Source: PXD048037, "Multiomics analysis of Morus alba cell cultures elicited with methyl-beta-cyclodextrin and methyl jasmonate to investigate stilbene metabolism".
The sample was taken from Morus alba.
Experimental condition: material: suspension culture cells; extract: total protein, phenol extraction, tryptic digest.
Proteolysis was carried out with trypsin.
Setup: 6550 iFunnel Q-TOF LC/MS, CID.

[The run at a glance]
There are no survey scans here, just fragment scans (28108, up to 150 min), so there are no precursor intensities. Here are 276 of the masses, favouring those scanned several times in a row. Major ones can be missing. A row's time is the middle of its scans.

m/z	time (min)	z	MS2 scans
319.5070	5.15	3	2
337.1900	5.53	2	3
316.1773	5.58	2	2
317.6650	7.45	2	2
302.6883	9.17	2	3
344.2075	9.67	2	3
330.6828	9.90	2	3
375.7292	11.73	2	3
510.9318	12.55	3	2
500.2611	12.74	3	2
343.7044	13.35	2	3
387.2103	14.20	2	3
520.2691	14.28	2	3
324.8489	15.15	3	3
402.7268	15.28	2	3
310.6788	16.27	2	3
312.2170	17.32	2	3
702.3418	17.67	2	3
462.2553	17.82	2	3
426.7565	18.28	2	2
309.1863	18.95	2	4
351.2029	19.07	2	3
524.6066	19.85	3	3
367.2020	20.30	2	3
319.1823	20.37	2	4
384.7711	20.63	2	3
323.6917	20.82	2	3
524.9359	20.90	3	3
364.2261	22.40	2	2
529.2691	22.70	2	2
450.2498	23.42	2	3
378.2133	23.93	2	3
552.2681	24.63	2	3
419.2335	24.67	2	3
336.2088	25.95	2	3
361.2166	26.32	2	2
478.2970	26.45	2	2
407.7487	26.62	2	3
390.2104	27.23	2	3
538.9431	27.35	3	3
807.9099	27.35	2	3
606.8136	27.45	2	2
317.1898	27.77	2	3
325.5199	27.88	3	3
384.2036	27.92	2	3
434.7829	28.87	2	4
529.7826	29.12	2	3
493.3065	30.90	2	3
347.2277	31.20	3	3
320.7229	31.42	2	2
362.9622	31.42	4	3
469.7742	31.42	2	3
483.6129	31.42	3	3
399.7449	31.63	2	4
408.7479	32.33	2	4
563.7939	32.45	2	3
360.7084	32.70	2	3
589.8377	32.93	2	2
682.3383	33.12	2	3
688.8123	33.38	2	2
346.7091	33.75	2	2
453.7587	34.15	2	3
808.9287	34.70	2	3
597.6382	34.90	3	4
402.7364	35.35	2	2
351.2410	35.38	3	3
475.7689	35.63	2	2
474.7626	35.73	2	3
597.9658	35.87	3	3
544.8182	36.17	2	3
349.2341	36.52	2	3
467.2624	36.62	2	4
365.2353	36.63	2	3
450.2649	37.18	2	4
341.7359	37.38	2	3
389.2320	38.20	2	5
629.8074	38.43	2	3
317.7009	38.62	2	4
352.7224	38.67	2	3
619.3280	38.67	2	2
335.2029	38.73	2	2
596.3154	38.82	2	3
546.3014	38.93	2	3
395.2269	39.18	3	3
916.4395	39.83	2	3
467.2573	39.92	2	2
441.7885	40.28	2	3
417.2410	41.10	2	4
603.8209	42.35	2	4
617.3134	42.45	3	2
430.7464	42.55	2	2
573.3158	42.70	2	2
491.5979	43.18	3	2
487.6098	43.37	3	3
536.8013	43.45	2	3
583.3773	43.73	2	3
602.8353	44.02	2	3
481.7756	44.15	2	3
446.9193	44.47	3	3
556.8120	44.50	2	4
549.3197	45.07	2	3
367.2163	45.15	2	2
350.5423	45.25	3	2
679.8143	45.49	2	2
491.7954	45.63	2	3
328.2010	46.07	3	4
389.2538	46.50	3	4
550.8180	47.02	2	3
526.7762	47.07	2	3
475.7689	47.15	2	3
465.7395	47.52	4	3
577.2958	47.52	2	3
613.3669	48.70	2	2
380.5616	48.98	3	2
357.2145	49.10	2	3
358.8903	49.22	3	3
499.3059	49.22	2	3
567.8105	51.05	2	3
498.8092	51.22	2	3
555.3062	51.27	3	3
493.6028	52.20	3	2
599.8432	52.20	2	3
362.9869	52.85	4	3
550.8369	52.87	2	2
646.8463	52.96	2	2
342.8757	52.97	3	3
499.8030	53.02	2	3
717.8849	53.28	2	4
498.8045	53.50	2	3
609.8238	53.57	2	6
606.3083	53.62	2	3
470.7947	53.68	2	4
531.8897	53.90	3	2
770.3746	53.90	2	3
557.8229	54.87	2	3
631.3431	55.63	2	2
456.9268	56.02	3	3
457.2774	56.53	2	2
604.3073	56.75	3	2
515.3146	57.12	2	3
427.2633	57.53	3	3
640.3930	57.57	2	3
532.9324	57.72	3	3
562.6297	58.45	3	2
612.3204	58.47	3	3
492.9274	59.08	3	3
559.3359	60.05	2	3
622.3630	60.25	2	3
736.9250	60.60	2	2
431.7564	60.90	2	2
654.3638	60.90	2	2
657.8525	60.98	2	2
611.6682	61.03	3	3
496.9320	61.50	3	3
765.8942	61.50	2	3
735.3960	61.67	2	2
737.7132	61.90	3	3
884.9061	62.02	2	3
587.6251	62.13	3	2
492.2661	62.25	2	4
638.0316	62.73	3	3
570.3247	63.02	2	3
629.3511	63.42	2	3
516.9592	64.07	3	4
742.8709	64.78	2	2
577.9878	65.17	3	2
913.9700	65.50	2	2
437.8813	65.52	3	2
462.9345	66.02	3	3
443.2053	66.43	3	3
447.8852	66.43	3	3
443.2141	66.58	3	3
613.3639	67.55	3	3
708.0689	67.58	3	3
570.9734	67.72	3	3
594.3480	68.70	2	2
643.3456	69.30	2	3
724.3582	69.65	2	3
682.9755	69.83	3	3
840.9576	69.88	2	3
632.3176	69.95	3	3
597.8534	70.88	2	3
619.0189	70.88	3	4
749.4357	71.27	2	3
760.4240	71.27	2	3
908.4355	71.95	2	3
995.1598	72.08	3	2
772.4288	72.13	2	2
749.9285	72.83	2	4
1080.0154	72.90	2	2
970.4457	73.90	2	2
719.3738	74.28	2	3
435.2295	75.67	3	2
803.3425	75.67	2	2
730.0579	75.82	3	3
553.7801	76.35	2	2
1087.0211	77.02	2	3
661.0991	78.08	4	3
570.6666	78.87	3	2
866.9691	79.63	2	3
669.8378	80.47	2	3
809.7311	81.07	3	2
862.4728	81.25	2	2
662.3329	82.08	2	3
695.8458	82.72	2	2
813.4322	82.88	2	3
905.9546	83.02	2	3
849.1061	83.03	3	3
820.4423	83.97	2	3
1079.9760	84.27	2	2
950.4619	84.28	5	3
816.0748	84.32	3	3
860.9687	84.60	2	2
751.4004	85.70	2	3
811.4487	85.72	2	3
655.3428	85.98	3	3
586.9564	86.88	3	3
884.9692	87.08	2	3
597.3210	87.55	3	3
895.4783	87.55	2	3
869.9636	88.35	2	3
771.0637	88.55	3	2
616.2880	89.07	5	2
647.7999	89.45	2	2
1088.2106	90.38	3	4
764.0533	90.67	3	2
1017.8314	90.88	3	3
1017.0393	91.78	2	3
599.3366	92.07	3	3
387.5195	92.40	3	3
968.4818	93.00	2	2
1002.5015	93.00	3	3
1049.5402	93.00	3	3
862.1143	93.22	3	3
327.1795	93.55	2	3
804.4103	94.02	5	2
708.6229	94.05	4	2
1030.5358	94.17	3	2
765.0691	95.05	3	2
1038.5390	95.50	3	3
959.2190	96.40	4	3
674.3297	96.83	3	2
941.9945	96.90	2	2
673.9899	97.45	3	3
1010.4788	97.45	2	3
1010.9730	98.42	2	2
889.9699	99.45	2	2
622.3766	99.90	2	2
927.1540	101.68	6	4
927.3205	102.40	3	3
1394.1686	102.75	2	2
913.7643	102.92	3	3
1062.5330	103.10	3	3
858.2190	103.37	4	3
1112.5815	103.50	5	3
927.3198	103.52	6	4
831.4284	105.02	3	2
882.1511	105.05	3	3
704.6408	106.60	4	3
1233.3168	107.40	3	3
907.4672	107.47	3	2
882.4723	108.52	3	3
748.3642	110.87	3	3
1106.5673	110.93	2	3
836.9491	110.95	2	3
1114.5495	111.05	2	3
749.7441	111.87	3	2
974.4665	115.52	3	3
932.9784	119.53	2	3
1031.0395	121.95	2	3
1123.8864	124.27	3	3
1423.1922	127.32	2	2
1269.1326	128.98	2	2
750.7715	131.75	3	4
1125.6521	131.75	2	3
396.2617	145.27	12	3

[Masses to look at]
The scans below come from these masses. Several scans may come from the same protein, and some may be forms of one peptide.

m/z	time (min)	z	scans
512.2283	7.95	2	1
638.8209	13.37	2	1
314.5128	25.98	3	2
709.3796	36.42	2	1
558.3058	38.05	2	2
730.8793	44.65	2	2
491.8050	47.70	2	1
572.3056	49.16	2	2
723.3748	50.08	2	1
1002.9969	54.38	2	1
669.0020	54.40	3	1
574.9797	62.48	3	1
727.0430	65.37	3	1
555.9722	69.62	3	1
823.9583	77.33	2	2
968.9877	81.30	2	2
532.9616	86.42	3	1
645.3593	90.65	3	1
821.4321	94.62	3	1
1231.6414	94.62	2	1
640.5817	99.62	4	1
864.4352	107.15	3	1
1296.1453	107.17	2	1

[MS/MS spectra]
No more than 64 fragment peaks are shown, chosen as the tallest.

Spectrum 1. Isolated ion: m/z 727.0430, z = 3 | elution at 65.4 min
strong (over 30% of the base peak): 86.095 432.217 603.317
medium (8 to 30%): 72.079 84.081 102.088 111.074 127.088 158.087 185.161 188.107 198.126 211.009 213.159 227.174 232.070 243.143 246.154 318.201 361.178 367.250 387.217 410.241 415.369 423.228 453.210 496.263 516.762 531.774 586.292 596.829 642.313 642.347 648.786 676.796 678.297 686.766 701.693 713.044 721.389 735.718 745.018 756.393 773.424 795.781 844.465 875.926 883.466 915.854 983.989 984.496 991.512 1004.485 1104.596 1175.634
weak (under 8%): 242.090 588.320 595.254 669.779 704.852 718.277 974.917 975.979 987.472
Peak identities: 72.079 V immonium; 86.095 L/I immonium; 185.161 a2; 213.159 b2; 243.143 internal-K(carb)A; 246.154 y2; 361.178 y3; 387.217 y7 2+; 432.217 y4; 496.263 b9 2+; 586.292 y5-NH3; 588.320 b11 2+; 603.317 y5; 756.393 y7-NH3; 773.424 y7; 844.465 y8; 983.989 y18 2+; 987.472 y9-NH3; 991.512 b9; 1004.485 y9; 1104.596 b10; 1175.634 b11
ID: IVNLDDHIALAC(cam)AGLK(carb)ADAR [0.90]

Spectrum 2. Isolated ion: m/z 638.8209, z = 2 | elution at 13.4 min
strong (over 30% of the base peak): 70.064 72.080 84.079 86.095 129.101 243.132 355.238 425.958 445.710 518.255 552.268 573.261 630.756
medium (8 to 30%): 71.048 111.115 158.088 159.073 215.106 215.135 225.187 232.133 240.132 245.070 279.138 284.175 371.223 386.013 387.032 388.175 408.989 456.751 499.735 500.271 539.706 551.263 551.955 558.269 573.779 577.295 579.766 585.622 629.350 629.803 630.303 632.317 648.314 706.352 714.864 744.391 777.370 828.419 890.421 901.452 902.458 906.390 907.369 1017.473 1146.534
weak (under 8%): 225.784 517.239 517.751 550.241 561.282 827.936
Peak identities: 84.079 K-NH3 immonium; 86.095 L/I immonium; 215.135 a2; 243.132 b2; 371.223 b3; 499.735 b9-H2O 2+; 500.271 b4; 517.751 y9 2+; 561.282 y5; 573.261 b10 2+; 629.803 precursor-H2O 2+; 630.303 precursor-NH3 2+; 648.314 y6; 777.370 y7; 901.452 b8; 906.390 y8; 1017.473 y9-NH3; 1146.534 y10-NH3
ID: IEKEESGKDEL [0.99]

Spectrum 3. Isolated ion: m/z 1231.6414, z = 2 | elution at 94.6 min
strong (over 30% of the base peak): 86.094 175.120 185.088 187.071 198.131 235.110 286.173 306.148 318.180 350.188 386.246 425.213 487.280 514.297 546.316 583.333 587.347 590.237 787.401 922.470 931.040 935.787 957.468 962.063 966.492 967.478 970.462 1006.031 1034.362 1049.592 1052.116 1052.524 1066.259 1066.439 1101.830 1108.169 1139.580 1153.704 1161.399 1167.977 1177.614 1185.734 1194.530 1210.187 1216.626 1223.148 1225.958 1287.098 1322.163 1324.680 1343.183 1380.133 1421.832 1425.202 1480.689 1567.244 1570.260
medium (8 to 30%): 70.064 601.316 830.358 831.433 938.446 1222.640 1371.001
Peak identities: 70.064 P immonium; 86.094 L/I immonium; 175.120 y1; 286.173 b3; 514.297 b5-H2O; 587.347 y5; 831.433 b8; 922.470 y16 2+; 957.468 y17-NH3 2+; 1139.580 y20 2+; 1177.614 y10; 1222.640 precursor-H2O 2+; 1223.148 precursor-NH3 2+; 1324.680 y11
ID: AITVFSPDGHLFQVEYALEAVR [0.90]

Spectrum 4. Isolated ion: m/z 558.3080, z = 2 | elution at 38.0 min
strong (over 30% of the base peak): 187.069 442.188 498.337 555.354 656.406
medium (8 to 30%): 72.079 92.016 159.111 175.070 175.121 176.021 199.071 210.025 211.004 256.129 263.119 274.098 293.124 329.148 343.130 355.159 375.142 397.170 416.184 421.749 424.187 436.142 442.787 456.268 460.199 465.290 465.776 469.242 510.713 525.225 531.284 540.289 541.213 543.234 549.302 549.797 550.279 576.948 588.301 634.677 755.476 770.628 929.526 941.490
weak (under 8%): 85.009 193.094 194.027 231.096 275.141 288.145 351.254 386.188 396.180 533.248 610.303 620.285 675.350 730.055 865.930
Peak identities: 72.079 V immonium; 175.070 internal-SS; 175.121 y1; 187.069 b2; 256.129 internal-TGP; 274.098 b3; 343.130 b4-H2O; 421.749 y8 2+; 442.188 b5-H2O; 456.268 y9-H2O 2+; 460.199 b5; 498.337 y4; 543.234 b6-H2O; 549.302 precursor-H2O 2+; 549.797 precursor-NH3 2+; 555.354 y5; 656.406 y6; 755.476 y7; 929.526 y9; 941.490 b10
ID: GESSVTGPLIR [0.99]

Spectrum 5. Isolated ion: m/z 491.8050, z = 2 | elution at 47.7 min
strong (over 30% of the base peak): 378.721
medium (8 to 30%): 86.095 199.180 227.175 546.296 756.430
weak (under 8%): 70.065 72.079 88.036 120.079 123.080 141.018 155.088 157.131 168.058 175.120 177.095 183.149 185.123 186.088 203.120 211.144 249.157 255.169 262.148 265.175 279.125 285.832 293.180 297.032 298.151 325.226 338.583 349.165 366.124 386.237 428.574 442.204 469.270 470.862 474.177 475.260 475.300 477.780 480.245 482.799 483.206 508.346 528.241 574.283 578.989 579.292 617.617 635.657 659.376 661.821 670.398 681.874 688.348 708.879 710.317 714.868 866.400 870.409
Peak identities: 70.065 P immonium; 72.079 V immonium; 86.095 L/I immonium; 175.120 y1; 183.149 internal-LP-CO; 186.088 internal-AN; 199.180 a2; 211.144 internal-LP; 227.175 b2; 262.148 y2; 378.721 y7 2+; 475.260 y4; 482.799 precursor-H2O 2+; 508.346 b5; 546.296 y5; 659.376 y6; 756.430 y7
ID: LLPIANVSR [0.99]

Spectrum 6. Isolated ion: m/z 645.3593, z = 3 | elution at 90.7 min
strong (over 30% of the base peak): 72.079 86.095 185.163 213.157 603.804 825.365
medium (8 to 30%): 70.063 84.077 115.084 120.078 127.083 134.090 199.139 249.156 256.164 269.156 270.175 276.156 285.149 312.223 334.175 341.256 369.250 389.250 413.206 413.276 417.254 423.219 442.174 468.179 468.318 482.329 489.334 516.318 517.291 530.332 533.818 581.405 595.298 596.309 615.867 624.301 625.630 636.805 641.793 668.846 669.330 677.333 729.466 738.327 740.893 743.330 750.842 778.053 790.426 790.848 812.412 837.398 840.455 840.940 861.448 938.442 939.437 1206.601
Peak identities: 70.063 P immonium; 72.079 V immonium; 86.095 L/I immonium; 120.078 F immonium; 185.163 a2; 213.157 b2; 256.164 internal-VVG; 276.156 y2; 312.223 b3; 369.250 internal-VVGI; 423.219 y3; 468.318 b5; 581.405 b6; 595.298 y10-NH3 2+; 603.804 y10 2+; 677.333 y11 2+; 738.327 y6; 825.365 y7; 861.448 y15 2+; 938.442 y8; 1206.601 y10
ID: IVVVGIFPK(carb)LSGEEFEK [0.90]

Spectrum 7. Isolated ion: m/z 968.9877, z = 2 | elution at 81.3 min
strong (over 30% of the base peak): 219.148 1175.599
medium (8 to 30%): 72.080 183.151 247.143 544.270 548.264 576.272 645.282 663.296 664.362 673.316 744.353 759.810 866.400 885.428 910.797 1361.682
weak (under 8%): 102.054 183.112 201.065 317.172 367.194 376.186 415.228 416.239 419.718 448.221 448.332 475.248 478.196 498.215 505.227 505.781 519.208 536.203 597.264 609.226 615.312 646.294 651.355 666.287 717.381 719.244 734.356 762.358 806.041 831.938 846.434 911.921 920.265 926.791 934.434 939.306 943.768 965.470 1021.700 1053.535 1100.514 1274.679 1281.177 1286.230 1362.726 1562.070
Peak identities: -
ID: unknown

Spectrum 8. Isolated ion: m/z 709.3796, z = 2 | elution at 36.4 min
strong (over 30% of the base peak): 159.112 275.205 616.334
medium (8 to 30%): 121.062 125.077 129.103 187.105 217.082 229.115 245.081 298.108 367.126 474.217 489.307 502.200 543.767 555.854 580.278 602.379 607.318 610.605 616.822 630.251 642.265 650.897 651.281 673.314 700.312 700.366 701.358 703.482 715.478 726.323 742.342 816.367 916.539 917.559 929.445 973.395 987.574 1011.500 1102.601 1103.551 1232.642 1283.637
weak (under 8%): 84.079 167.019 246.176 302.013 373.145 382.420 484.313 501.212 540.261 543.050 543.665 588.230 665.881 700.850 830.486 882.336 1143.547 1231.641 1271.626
Peak identities: 84.079 K-NH3 immonium; 129.103 y1-H2O; 159.112 a2; 187.105 b2; 229.115 internal-VE; 275.205 y2; 474.217 a5; 489.307 y4; 502.200 b5; 602.379 y5; 607.318 y11-H2O 2+; 616.334 y11 2+; 700.366 precursor-H2O 2+; 700.850 precursor-NH3 2+; 701.358 precursor-NH3 2+ 13C; 715.478 y6; 816.367 b8; 916.539 y8; 929.445 b9; 987.574 y9; 1011.500 b10-NH3; 1102.601 y10; 1143.547 b11; 1231.641 y11; 1232.642 y11 13C; 1271.626 b12
ID: SVEDASNLIVDKK [0.99]

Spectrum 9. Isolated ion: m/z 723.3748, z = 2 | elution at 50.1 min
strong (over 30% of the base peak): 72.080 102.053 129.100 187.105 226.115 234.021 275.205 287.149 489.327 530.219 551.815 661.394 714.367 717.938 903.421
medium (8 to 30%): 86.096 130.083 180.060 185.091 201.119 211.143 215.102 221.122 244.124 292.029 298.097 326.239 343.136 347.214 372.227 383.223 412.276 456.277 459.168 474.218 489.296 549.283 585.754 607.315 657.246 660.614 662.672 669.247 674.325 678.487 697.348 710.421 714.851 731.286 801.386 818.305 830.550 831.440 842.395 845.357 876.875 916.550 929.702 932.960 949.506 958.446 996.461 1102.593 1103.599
Against scan 8, this peptide measures about 27.99 Da heavier. The peaks in common include that scan's y2, y4, y8 and y10. Moved by the same mass: scan 8's b2 to 215.102.
Peak identities: 72.080 V immonium; 86.096 L/I immonium; 102.053 E immonium; 129.100 y1-H2O; 187.105 a2; 215.102 b2; 275.205 y2; 372.227 y3-H2O; 456.277 internal-IVDK; 459.168 b4; 489.296 y4; 530.219 b5; 551.815 y10 2+; 607.315 y11-H2O 2+; 714.367 precursor-H2O 2+; 714.851 precursor-NH3 2+; 731.286 b7; 916.550 y8; 1102.593 y10
ID: (fo)-SVEDASNLIVDKK [0.65]; alternatively S(fo)VEDASNLIVDKK [0.20]

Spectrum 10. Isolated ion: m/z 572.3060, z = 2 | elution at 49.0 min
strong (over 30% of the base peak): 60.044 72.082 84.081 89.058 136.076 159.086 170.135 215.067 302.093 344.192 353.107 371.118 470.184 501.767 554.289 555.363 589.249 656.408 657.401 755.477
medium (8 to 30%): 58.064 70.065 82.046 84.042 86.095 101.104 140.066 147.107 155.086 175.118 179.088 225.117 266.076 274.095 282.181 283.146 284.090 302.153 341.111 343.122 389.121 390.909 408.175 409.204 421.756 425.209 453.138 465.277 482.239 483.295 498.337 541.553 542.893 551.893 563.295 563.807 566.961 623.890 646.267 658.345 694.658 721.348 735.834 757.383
Relative to scan 4, the neutral mass is about 28.00 Da heavier. The peaks in common include that scan's y1, y4, y5, y6, y7 and y8 2+. Shifted by that mass: scan 4's b2 to 215.067, b3 to 302.093.
Peak identities: 60.044 S immonium; 70.065 P immonium; 72.082 V immonium; 86.095 L/I immonium; 175.118 y1; 215.067 b2; 284.090 b3-H2O; 302.093 b3; 371.118 b4-H2O; 421.756 y8 2+; 465.277 y9 2+; 470.184 b5-H2O; 498.337 y4; 555.363 y5; 563.295 precursor-H2O 2+; 589.249 b6; 646.267 b7; 656.408 y6; 755.477 y7
ID: (fo)-GESSVTGPLIR [0.85]

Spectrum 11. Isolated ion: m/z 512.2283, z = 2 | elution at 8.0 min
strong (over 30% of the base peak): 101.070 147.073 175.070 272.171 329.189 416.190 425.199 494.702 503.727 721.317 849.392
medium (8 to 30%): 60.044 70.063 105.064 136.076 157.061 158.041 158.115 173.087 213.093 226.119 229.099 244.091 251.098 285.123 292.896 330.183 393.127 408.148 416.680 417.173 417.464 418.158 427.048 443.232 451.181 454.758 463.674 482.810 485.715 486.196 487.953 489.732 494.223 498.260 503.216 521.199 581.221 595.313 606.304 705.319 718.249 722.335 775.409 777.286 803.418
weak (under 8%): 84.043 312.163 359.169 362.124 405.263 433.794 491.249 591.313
Peak identities: 60.044 a1; 70.063 P immonium; 101.070 Q immonium; 136.076 Y immonium; 157.061 b2-H2O; 175.070 b2; 244.091 internal-QD; 272.171 y2; 285.123 b3-H2O; 312.163 y3-NH3; 329.189 y3; 416.190 y7-H2O 2+; 416.680 y7-NH3 2+; 418.158 b4; 425.199 y7 2+; 443.232 y4; 503.216 precursor-H2O 2+; 521.199 internal-QDYN; 581.221 b5; 606.304 y5; 721.317 y6; 849.392 y7
ID: SSQDYNGPR [0.99]

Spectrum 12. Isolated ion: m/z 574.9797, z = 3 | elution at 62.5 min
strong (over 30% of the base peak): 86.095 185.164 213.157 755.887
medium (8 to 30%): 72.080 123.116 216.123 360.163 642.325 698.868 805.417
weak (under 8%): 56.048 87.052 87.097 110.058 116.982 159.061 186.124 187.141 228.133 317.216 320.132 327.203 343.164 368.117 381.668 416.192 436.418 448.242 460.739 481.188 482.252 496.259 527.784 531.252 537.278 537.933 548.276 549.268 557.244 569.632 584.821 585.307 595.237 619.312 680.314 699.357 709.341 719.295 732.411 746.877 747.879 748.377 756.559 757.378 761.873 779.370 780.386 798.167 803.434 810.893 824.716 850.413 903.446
Relative to scan 1, this peptide measures about 456.19 Da lighter. The peaks in common include that scan's b2 and b9 2+. Moved by the same mass, divided by the ion's charge: scan 1's y18 2+ to 755.887 (y14 2+ here).
Peak identities: 72.080 V immonium; 86.095 L/I immonium; 185.164 a2; 213.157 b2; 228.133 internal-NL; 317.216 y3; 327.203 b3; 368.117 internal-DDH; 416.192 internal-ALAC(cam); 460.739 b8 2+; 496.259 b9 2+; 531.252 y5-NH3; 537.278 y15 3+; 548.276 y5; 584.821 y11 2+; 619.312 y6; 642.325 y12 2+; 698.868 y13 2+; 732.411 y7; 746.877 y14-H2O 2+; 755.887 y14 2+; 780.386 b15-NH3 2+; 803.434 y8; 805.417 y15 2+; 903.446 b8-NH3
ID: IVNLDDHIALAC(cam)AGLK [0.99]

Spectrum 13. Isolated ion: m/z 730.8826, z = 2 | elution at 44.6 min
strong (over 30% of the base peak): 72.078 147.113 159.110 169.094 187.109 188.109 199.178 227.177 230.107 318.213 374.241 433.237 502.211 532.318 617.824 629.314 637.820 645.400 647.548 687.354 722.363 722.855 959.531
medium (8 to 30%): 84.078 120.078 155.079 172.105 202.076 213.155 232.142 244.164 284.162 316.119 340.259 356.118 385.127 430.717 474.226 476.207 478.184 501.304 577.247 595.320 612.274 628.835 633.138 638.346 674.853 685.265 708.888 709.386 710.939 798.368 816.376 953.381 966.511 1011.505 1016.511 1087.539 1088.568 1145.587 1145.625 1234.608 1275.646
Relative to scan 8, this peptide measures about 43.01 Da heavier. Shared peaks include scan 8's b2, b5 and b8. Moved by the same mass: scan 8's y2 to 318.213, y4 to 532.318, y5 to 645.400, y10 to 1145.625.
Peak identities: 72.078 V immonium; 147.113 y1; 159.110 a2; 169.094 b2-H2O; 187.109 b2; 199.178 internal-LI-CO; 227.177 internal-LI; 318.213 y2; 433.237 y3; 502.211 b5; 532.318 y4; 628.835 y11-H2O 2+; 629.314 y11-NH3 2+; 637.820 y11 2+; 645.400 y5; 685.265 b7-H2O; 687.354 y12 2+; 722.363 precursor-NH3 2+; 798.368 b8-H2O; 816.376 b8; 1011.505 b10-NH3; 1145.625 y10
ID: SVEDASNLIVDK(carb)K [0.85]; alternatively SVEDASNLIVDKK(carb) [0.05]

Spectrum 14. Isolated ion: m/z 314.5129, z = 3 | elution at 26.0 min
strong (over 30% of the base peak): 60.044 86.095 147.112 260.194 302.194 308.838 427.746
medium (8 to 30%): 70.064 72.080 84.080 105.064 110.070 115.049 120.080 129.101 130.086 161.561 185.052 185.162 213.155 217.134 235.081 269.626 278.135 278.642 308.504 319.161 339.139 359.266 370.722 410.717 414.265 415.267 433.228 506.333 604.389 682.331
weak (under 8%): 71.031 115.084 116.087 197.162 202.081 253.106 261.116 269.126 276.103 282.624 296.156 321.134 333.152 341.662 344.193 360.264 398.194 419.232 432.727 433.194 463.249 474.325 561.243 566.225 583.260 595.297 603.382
Peak identities: 60.044 a1; 70.064 P immonium; 72.080 V immonium; 84.080 K-NH3 immonium; 86.095 L/I immonium; 110.070 H immonium; 120.080 F immonium; 129.101 y1-H2O; 130.086 y1-NH3; 147.112 y1; 161.561 b3-NH3 2+; 185.052 b2-NH3; 202.081 b2; 260.194 y2; 302.194 y5 2+; 308.504 precursor-H2O 3+; 308.838 precursor-NH3 3+; 321.134 b3-H2O; 333.152 b6-NH3 2+; 339.139 b3; 341.662 b6 2+; 344.193 internal-PFV; 359.266 y3; 370.722 y6 2+; 419.232 y7-NH3 2+; 427.746 y7 2+; 506.333 y4; 566.225 b5-NH3; 583.260 b5; 603.382 y5; 682.331 b6
ID: SNHPFVIK [0.99]

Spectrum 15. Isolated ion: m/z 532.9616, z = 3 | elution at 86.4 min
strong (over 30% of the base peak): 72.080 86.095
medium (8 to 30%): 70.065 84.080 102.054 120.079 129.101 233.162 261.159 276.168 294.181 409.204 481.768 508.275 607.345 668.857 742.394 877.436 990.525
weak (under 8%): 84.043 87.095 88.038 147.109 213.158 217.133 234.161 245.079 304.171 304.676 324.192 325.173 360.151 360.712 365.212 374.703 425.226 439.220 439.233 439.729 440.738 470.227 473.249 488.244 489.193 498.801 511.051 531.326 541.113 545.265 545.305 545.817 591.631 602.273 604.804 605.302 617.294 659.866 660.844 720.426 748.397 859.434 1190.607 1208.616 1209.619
Peak identities: 70.065 P immonium; 72.080 V immonium; 84.043 E-H2O immonium; 84.080 K-NH3 immonium; 86.095 L/I immonium; 88.038 D immonium; 102.054 E immonium; 120.079 F immonium; 129.101 y1-H2O; 213.158 internal-LV; 233.162 a2; 261.159 b2; 276.168 y2-H2O; 294.181 y2; 304.171 y5 2+; 360.151 internal-PFD; 360.712 y6 2+; 374.703 b6 2+; 409.204 y3; 439.220 b7 2+; 488.244 internal-KPFD; 489.193 internal-PFDE; 508.275 y4; 545.305 b9 2+; 604.804 y10 2+; 607.345 y5; 659.866 y11-H2O 2+; 668.857 y11 2+; 720.426 y6; 742.394 y12 2+; 748.397 b6; 859.434 b7-H2O; 877.436 b7; 990.525 b8; 1190.607 y10-H2O; 1208.616 y10; 1209.619 y10 13C
ID: LFKPFDELVVDFK [0.99]

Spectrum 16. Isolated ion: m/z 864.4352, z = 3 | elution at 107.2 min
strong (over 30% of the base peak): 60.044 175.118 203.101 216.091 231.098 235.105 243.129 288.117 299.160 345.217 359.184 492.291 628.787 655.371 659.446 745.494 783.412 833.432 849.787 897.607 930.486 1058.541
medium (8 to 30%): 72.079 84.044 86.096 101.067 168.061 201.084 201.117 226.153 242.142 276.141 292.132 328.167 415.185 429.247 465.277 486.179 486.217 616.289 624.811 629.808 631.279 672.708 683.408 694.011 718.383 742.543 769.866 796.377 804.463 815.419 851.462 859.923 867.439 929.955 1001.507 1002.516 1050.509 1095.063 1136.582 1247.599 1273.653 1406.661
Peak identities: 60.044 S immonium; 72.079 V immonium; 84.044 E-H2O immonium; 86.096 L/I immonium; 175.118 y1; 203.101 a2; 231.098 b2; 288.117 b3; 492.291 y4; 783.412 y6; 815.419 b8-H2O; 833.432 b8; 930.486 y7; 1001.507 y8; 1002.516 y8 13C; 1058.541 y9; 1247.599 b12; 1273.653 y11
ID: TEGVSFLVGDLEASQGAFQYFGLR [0.90]

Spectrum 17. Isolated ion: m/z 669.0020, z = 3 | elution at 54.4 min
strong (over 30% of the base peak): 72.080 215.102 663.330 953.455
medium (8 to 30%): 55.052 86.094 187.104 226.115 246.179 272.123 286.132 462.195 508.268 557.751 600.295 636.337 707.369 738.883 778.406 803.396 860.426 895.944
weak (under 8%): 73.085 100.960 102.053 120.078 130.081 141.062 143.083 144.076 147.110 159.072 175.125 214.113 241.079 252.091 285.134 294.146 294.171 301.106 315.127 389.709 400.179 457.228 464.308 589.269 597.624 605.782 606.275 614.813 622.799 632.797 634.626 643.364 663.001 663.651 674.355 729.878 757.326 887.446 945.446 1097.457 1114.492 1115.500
Peak identities: 72.080 V immonium; 86.094 L/I immonium; 102.053 E immonium; 120.078 F immonium; 147.110 y1; 187.104 a2; 215.102 b2; 246.179 y2; 286.132 b3; 315.127 internal-ANE; 389.709 y7 2+; 400.179 b4; 462.195 internal-AQFD; 508.268 y4; 557.751 b10 2+; 605.782 b11-NH3 2+; 636.337 y5; 663.001 precursor-H2O 3+; 663.330 precursor-NH3 3+; 674.355 y12 2+; 707.369 y6; 729.878 y13-H2O 2+; 738.883 y13 2+; 757.326 b7; 778.406 y7; 803.396 y14 2+; 860.426 y15 2+; 887.446 y16-NH3 2+; 895.944 y16 2+; 953.455 y17 2+; 1097.457 b10-NH3; 1114.492 b10; 1115.500 b10 13C
ID: VDANEEVNKDLAAQFDVK [0.99]

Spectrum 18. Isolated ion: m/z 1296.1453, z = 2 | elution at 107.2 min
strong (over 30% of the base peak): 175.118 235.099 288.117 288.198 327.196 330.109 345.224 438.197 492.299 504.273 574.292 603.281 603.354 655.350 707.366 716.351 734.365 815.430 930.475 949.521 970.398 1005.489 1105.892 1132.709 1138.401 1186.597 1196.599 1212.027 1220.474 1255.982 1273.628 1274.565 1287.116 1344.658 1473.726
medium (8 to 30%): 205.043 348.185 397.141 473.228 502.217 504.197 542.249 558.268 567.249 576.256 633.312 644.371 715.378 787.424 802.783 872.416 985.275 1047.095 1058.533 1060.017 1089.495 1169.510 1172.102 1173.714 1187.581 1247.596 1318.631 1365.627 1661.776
The same neutral mass as scan 16, in a different charge state and at about the same time. Recurring here: scan 16's b3, b12, y1, y4, y7, y9 and y11.
Peak identities: 175.118 y1; 288.117 b3; 288.198 y2; 345.224 y3; 492.299 y4; 603.281 b6-H2O; 655.350 y5; 716.351 b7-H2O; 734.365 b7; 815.430 b8-H2O; 930.475 y7; 1005.489 b10; 1058.533 y9; 1172.102 y22-H2O 2+; 1186.597 y10; 1247.596 b12; 1273.628 y11; 1287.116 precursor-H2O 2+; 1318.631 b13; 1344.658 y12; 1473.726 y13; 1661.776 b17
ID: TEGVSFLVGDLEASQGAFQYFGLR [0.99]

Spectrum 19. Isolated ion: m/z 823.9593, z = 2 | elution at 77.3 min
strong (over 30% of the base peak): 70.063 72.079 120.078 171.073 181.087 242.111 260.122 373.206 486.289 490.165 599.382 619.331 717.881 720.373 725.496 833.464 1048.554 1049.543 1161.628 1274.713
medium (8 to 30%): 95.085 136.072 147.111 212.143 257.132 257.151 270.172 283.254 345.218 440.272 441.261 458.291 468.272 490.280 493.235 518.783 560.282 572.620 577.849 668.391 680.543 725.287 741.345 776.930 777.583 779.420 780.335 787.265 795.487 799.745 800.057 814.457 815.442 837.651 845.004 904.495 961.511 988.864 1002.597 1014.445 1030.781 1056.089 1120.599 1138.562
Peak identities: 147.111 y1; 171.073 b2-H2O; 242.111 b3-H2O; 260.122 b3; 373.206 b4; 458.291 a5; 468.272 b5-H2O; 486.289 b5; 490.280 y4; 599.382 b6; 619.331 y5; 668.391 b7-H2O; 720.373 y6; 814.457 b8; 815.442 precursor-NH3 2+; 833.464 y7; 961.511 y8; 1048.554 y9; 1161.628 y10; 1274.713 y11
ID: TSALLLSQITEETIK [0.90]

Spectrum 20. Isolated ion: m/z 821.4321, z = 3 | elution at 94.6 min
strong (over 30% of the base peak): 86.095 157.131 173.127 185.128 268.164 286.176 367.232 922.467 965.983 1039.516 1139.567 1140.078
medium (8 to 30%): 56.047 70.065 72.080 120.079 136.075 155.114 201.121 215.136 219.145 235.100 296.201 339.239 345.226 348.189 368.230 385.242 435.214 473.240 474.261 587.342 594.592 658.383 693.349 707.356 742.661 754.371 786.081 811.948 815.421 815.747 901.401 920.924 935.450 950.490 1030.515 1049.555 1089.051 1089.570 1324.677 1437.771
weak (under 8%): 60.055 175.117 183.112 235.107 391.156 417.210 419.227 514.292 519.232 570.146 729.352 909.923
The same neutral mass as scan 3, at another charge and at about the same time. Recurring here: that scan's b3, y1, y5, y11, y16 2+ and y20 2+.
Peak identities: 70.065 P immonium; 72.080 V immonium; 86.095 L/I immonium; 120.079 F immonium; 136.075 Y immonium; 157.131 a2; 173.127 internal-TV-CO; 175.117 y1; 183.112 internal-TV-H2O; 185.128 b2; 201.121 internal-TV; 215.136 internal-IT; 235.107 internal-FS; 268.164 b3-H2O; 286.176 b3; 345.226 y3; 348.189 internal-TVF; 367.232 b4-H2O; 385.242 b4; 474.261 y4; 514.292 b5-H2O; 587.342 y5; 658.383 y6; 707.356 b13 2+; 815.421 precursor-H2O 3+; 815.747 precursor-NH3 3+; 922.467 y16 2+; 950.490 y8; 965.983 y17 2+; 1030.515 y18-H2O 2+; 1039.516 y18 2+; 1049.555 y9; 1089.051 y19 2+; 1139.567 y20 2+; 1140.078 y20 2+ 13C; 1324.677 y11; 1437.771 y12
ID: AITVFSPDGHLFQVEYALEAVR [0.99]

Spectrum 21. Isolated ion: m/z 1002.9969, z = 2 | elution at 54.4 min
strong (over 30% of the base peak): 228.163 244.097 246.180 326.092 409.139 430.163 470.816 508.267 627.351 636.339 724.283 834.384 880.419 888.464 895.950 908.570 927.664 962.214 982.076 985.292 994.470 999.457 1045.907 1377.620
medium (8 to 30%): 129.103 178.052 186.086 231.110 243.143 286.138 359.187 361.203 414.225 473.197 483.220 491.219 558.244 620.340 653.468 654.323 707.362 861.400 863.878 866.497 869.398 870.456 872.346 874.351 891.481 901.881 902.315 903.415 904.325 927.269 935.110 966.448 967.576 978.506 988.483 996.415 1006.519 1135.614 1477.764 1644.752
The same neutral mass as scan 17, in a different charge state and at about the same time. The peaks in common include scan 17's b3, y2, y4, y5, y6 and y16 2+.
Peak identities: 129.103 y1-H2O; 246.180 y2; 286.138 b3; 361.203 y3; 508.267 y4; 636.339 y5; 707.362 y6; 880.419 b16 2+; 891.481 y8; 895.950 y16 2+; 994.470 precursor-NH3 2+; 999.457 b9; 1006.519 y9; 1644.752 b15
ID: VDANEEVNKDLAAQFDVK [0.99]

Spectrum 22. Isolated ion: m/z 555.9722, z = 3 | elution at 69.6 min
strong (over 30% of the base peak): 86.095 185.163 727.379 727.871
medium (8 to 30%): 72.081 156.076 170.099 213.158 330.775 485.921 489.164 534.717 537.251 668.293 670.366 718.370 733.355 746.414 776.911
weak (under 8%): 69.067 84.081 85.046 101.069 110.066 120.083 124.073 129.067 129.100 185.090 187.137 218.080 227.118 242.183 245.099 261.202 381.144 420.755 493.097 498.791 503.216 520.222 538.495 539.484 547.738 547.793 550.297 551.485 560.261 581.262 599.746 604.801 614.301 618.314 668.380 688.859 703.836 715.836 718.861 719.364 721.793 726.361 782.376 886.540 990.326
Peak identities: 72.081 V immonium; 84.081 K-NH3 immonium; 86.095 L/I immonium; 129.067 internal-AG; 185.163 a2; 213.158 b2; 498.791 y10 2+; 547.793 y11-NH3 2+; 550.297 precursor-NH3 3+; 604.801 y12-H2O 2+; 670.366 y13 2+; 718.370 y14-H2O 2+; 718.861 y14-NH3 2+; 719.364 y14-NH3 2+ 13C; 727.379 y14 2+; 746.414 y8; 776.911 y15 2+
ID: IVNLDDHIALACAGLK [0.40]

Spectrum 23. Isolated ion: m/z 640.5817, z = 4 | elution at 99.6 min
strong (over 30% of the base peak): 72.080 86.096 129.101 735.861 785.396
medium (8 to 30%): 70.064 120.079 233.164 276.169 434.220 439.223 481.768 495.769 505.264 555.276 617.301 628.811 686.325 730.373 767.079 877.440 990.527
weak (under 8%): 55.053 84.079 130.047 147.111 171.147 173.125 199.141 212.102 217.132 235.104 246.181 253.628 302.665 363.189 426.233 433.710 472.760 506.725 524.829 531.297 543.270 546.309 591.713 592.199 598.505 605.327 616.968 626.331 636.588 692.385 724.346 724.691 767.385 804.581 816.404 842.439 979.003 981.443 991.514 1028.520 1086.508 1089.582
Against scan 15, the neutral mass is about 962.43 Da heavier. Recurring here: scan 15's b7, b7 2+ and b8. Shifted by that mass, divided by the ion's charge: that scan's y5 2+ to 785.396 (y14 2+ here).
Peak identities: 70.064 P immonium; 72.080 V immonium; 84.079 K-NH3 immonium; 86.096 L/I immonium; 120.079 F immonium; 129.101 y1-H2O; 147.111 y1; 233.164 a2; 276.169 internal-FK; 302.665 y6 2+; 363.189 y3; 433.710 y8 2+; 434.220 y4; 439.223 b7 2+; 495.769 b8 2+; 505.264 y5; 555.276 y10 2+; 628.811 y11 2+; 686.325 y12 2+; 724.346 y19 3+; 735.861 y13 2+; 785.396 y14 2+; 877.440 b7; 981.443 y9; 990.527 b8; 1028.520 y18-H2O 2+; 1089.582 b9
ID: LFKPFDELVVDFKDFDVAASEK [0.99]

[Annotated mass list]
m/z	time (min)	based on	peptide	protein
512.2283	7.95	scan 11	SSQDYNGPR	Protein disulfide-isomerase (W9R743)
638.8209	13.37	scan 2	IEKEESGKDEL	Protein disulfide-isomerase (W9R743)
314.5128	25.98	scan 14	SNHPFVIK	Protein disulfide-isomerase (W9R743)
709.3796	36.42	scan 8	SVEDASNLIVDKK	Protein disulfide-isomerase (W9R743)
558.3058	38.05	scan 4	GESSVTGPLIR	Protein disulfide-isomerase (W9R743)
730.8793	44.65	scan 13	SVEDASNLIVDK(carb)K (site uncertain)	Protein disulfide-isomerase (W9R743)
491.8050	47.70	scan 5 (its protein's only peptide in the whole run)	LLPIANVSR	Nuclear transcription factor Y subunit B-3 (W9RLN5) (rests on one peptide)
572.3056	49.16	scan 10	(fo)-GESSVTGPLIR	Protein disulfide-isomerase (W9R743)
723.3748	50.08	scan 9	(fo)-SVEDASNLIVDKK (site uncertain)	Protein disulfide-isomerase (W9R743)
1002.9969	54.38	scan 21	VDANEEVNKDLAAQFDVK	Protein disulfide-isomerase (W9R743)
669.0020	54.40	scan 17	VDANEEVNKDLAAQFDVK	Protein disulfide-isomerase (W9R743)
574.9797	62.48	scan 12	IVNLDDHIALAC(cam)AGLK	Proteasome subunit alpha type (W9SKJ6)
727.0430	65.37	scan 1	IVNLDDHIALAC(cam)AGLK(carb)ADAR	Proteasome subunit alpha type (W9SKJ6)
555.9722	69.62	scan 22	IVNLDDHIALACAGLK (only a guess)	Proteasome subunit alpha type (W9SKJ6), if the peptide is right
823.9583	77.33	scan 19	TSALLLSQITEETIK	YbaK/aminoacyl-tRNA synthetase-associated domain-containing protein (W9QVS0)
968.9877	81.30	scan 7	unknown	-
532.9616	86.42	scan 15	LFKPFDELVVDFK	Protein disulfide-isomerase (W9R743)
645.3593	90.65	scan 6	IVVVGIFPK(carb)LSGEEFEK	Protein disulfide-isomerase (W9R743)
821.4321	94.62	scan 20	AITVFSPDGHLFQVEYALEAVR	Proteasome subunit alpha type (W9SKJ6)
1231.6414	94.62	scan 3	AITVFSPDGHLFQVEYALEAVR	Proteasome subunit alpha type (W9SKJ6)
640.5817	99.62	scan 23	LFKPFDELVVDFKDFDVAASEK	Protein disulfide-isomerase (W9R743)
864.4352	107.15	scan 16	TEGVSFLVGDLEASQGAFQYFGLR	Protein disulfide-isomerase (W9R743)
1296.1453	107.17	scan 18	TEGVSFLVGDLEASQGAFQYFGLR	Protein disulfide-isomerase (W9R743)

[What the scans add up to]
- Scans 1, 3, 12 and 20: 3 peptides of Proteasome subunit alpha type (L484_026660, W9SKJ6, Morus notabilis). These scans cover residues 7-28 and 63-82 of its 239 residues. Scan 22 may belong here too.
- Scans 2, 4, 6, 8, 9, 10, 11, 13, 14, 15, 16, 17, 18, 21 and 23: 10 peptides of Protein disulfide-isomerase (L484_013361, W9R743, Morus notabilis). These scans cover residues 87-104, 118-126, 148-177, 203-235, 253-260, 296-319 and 492-502 of its 502 residues.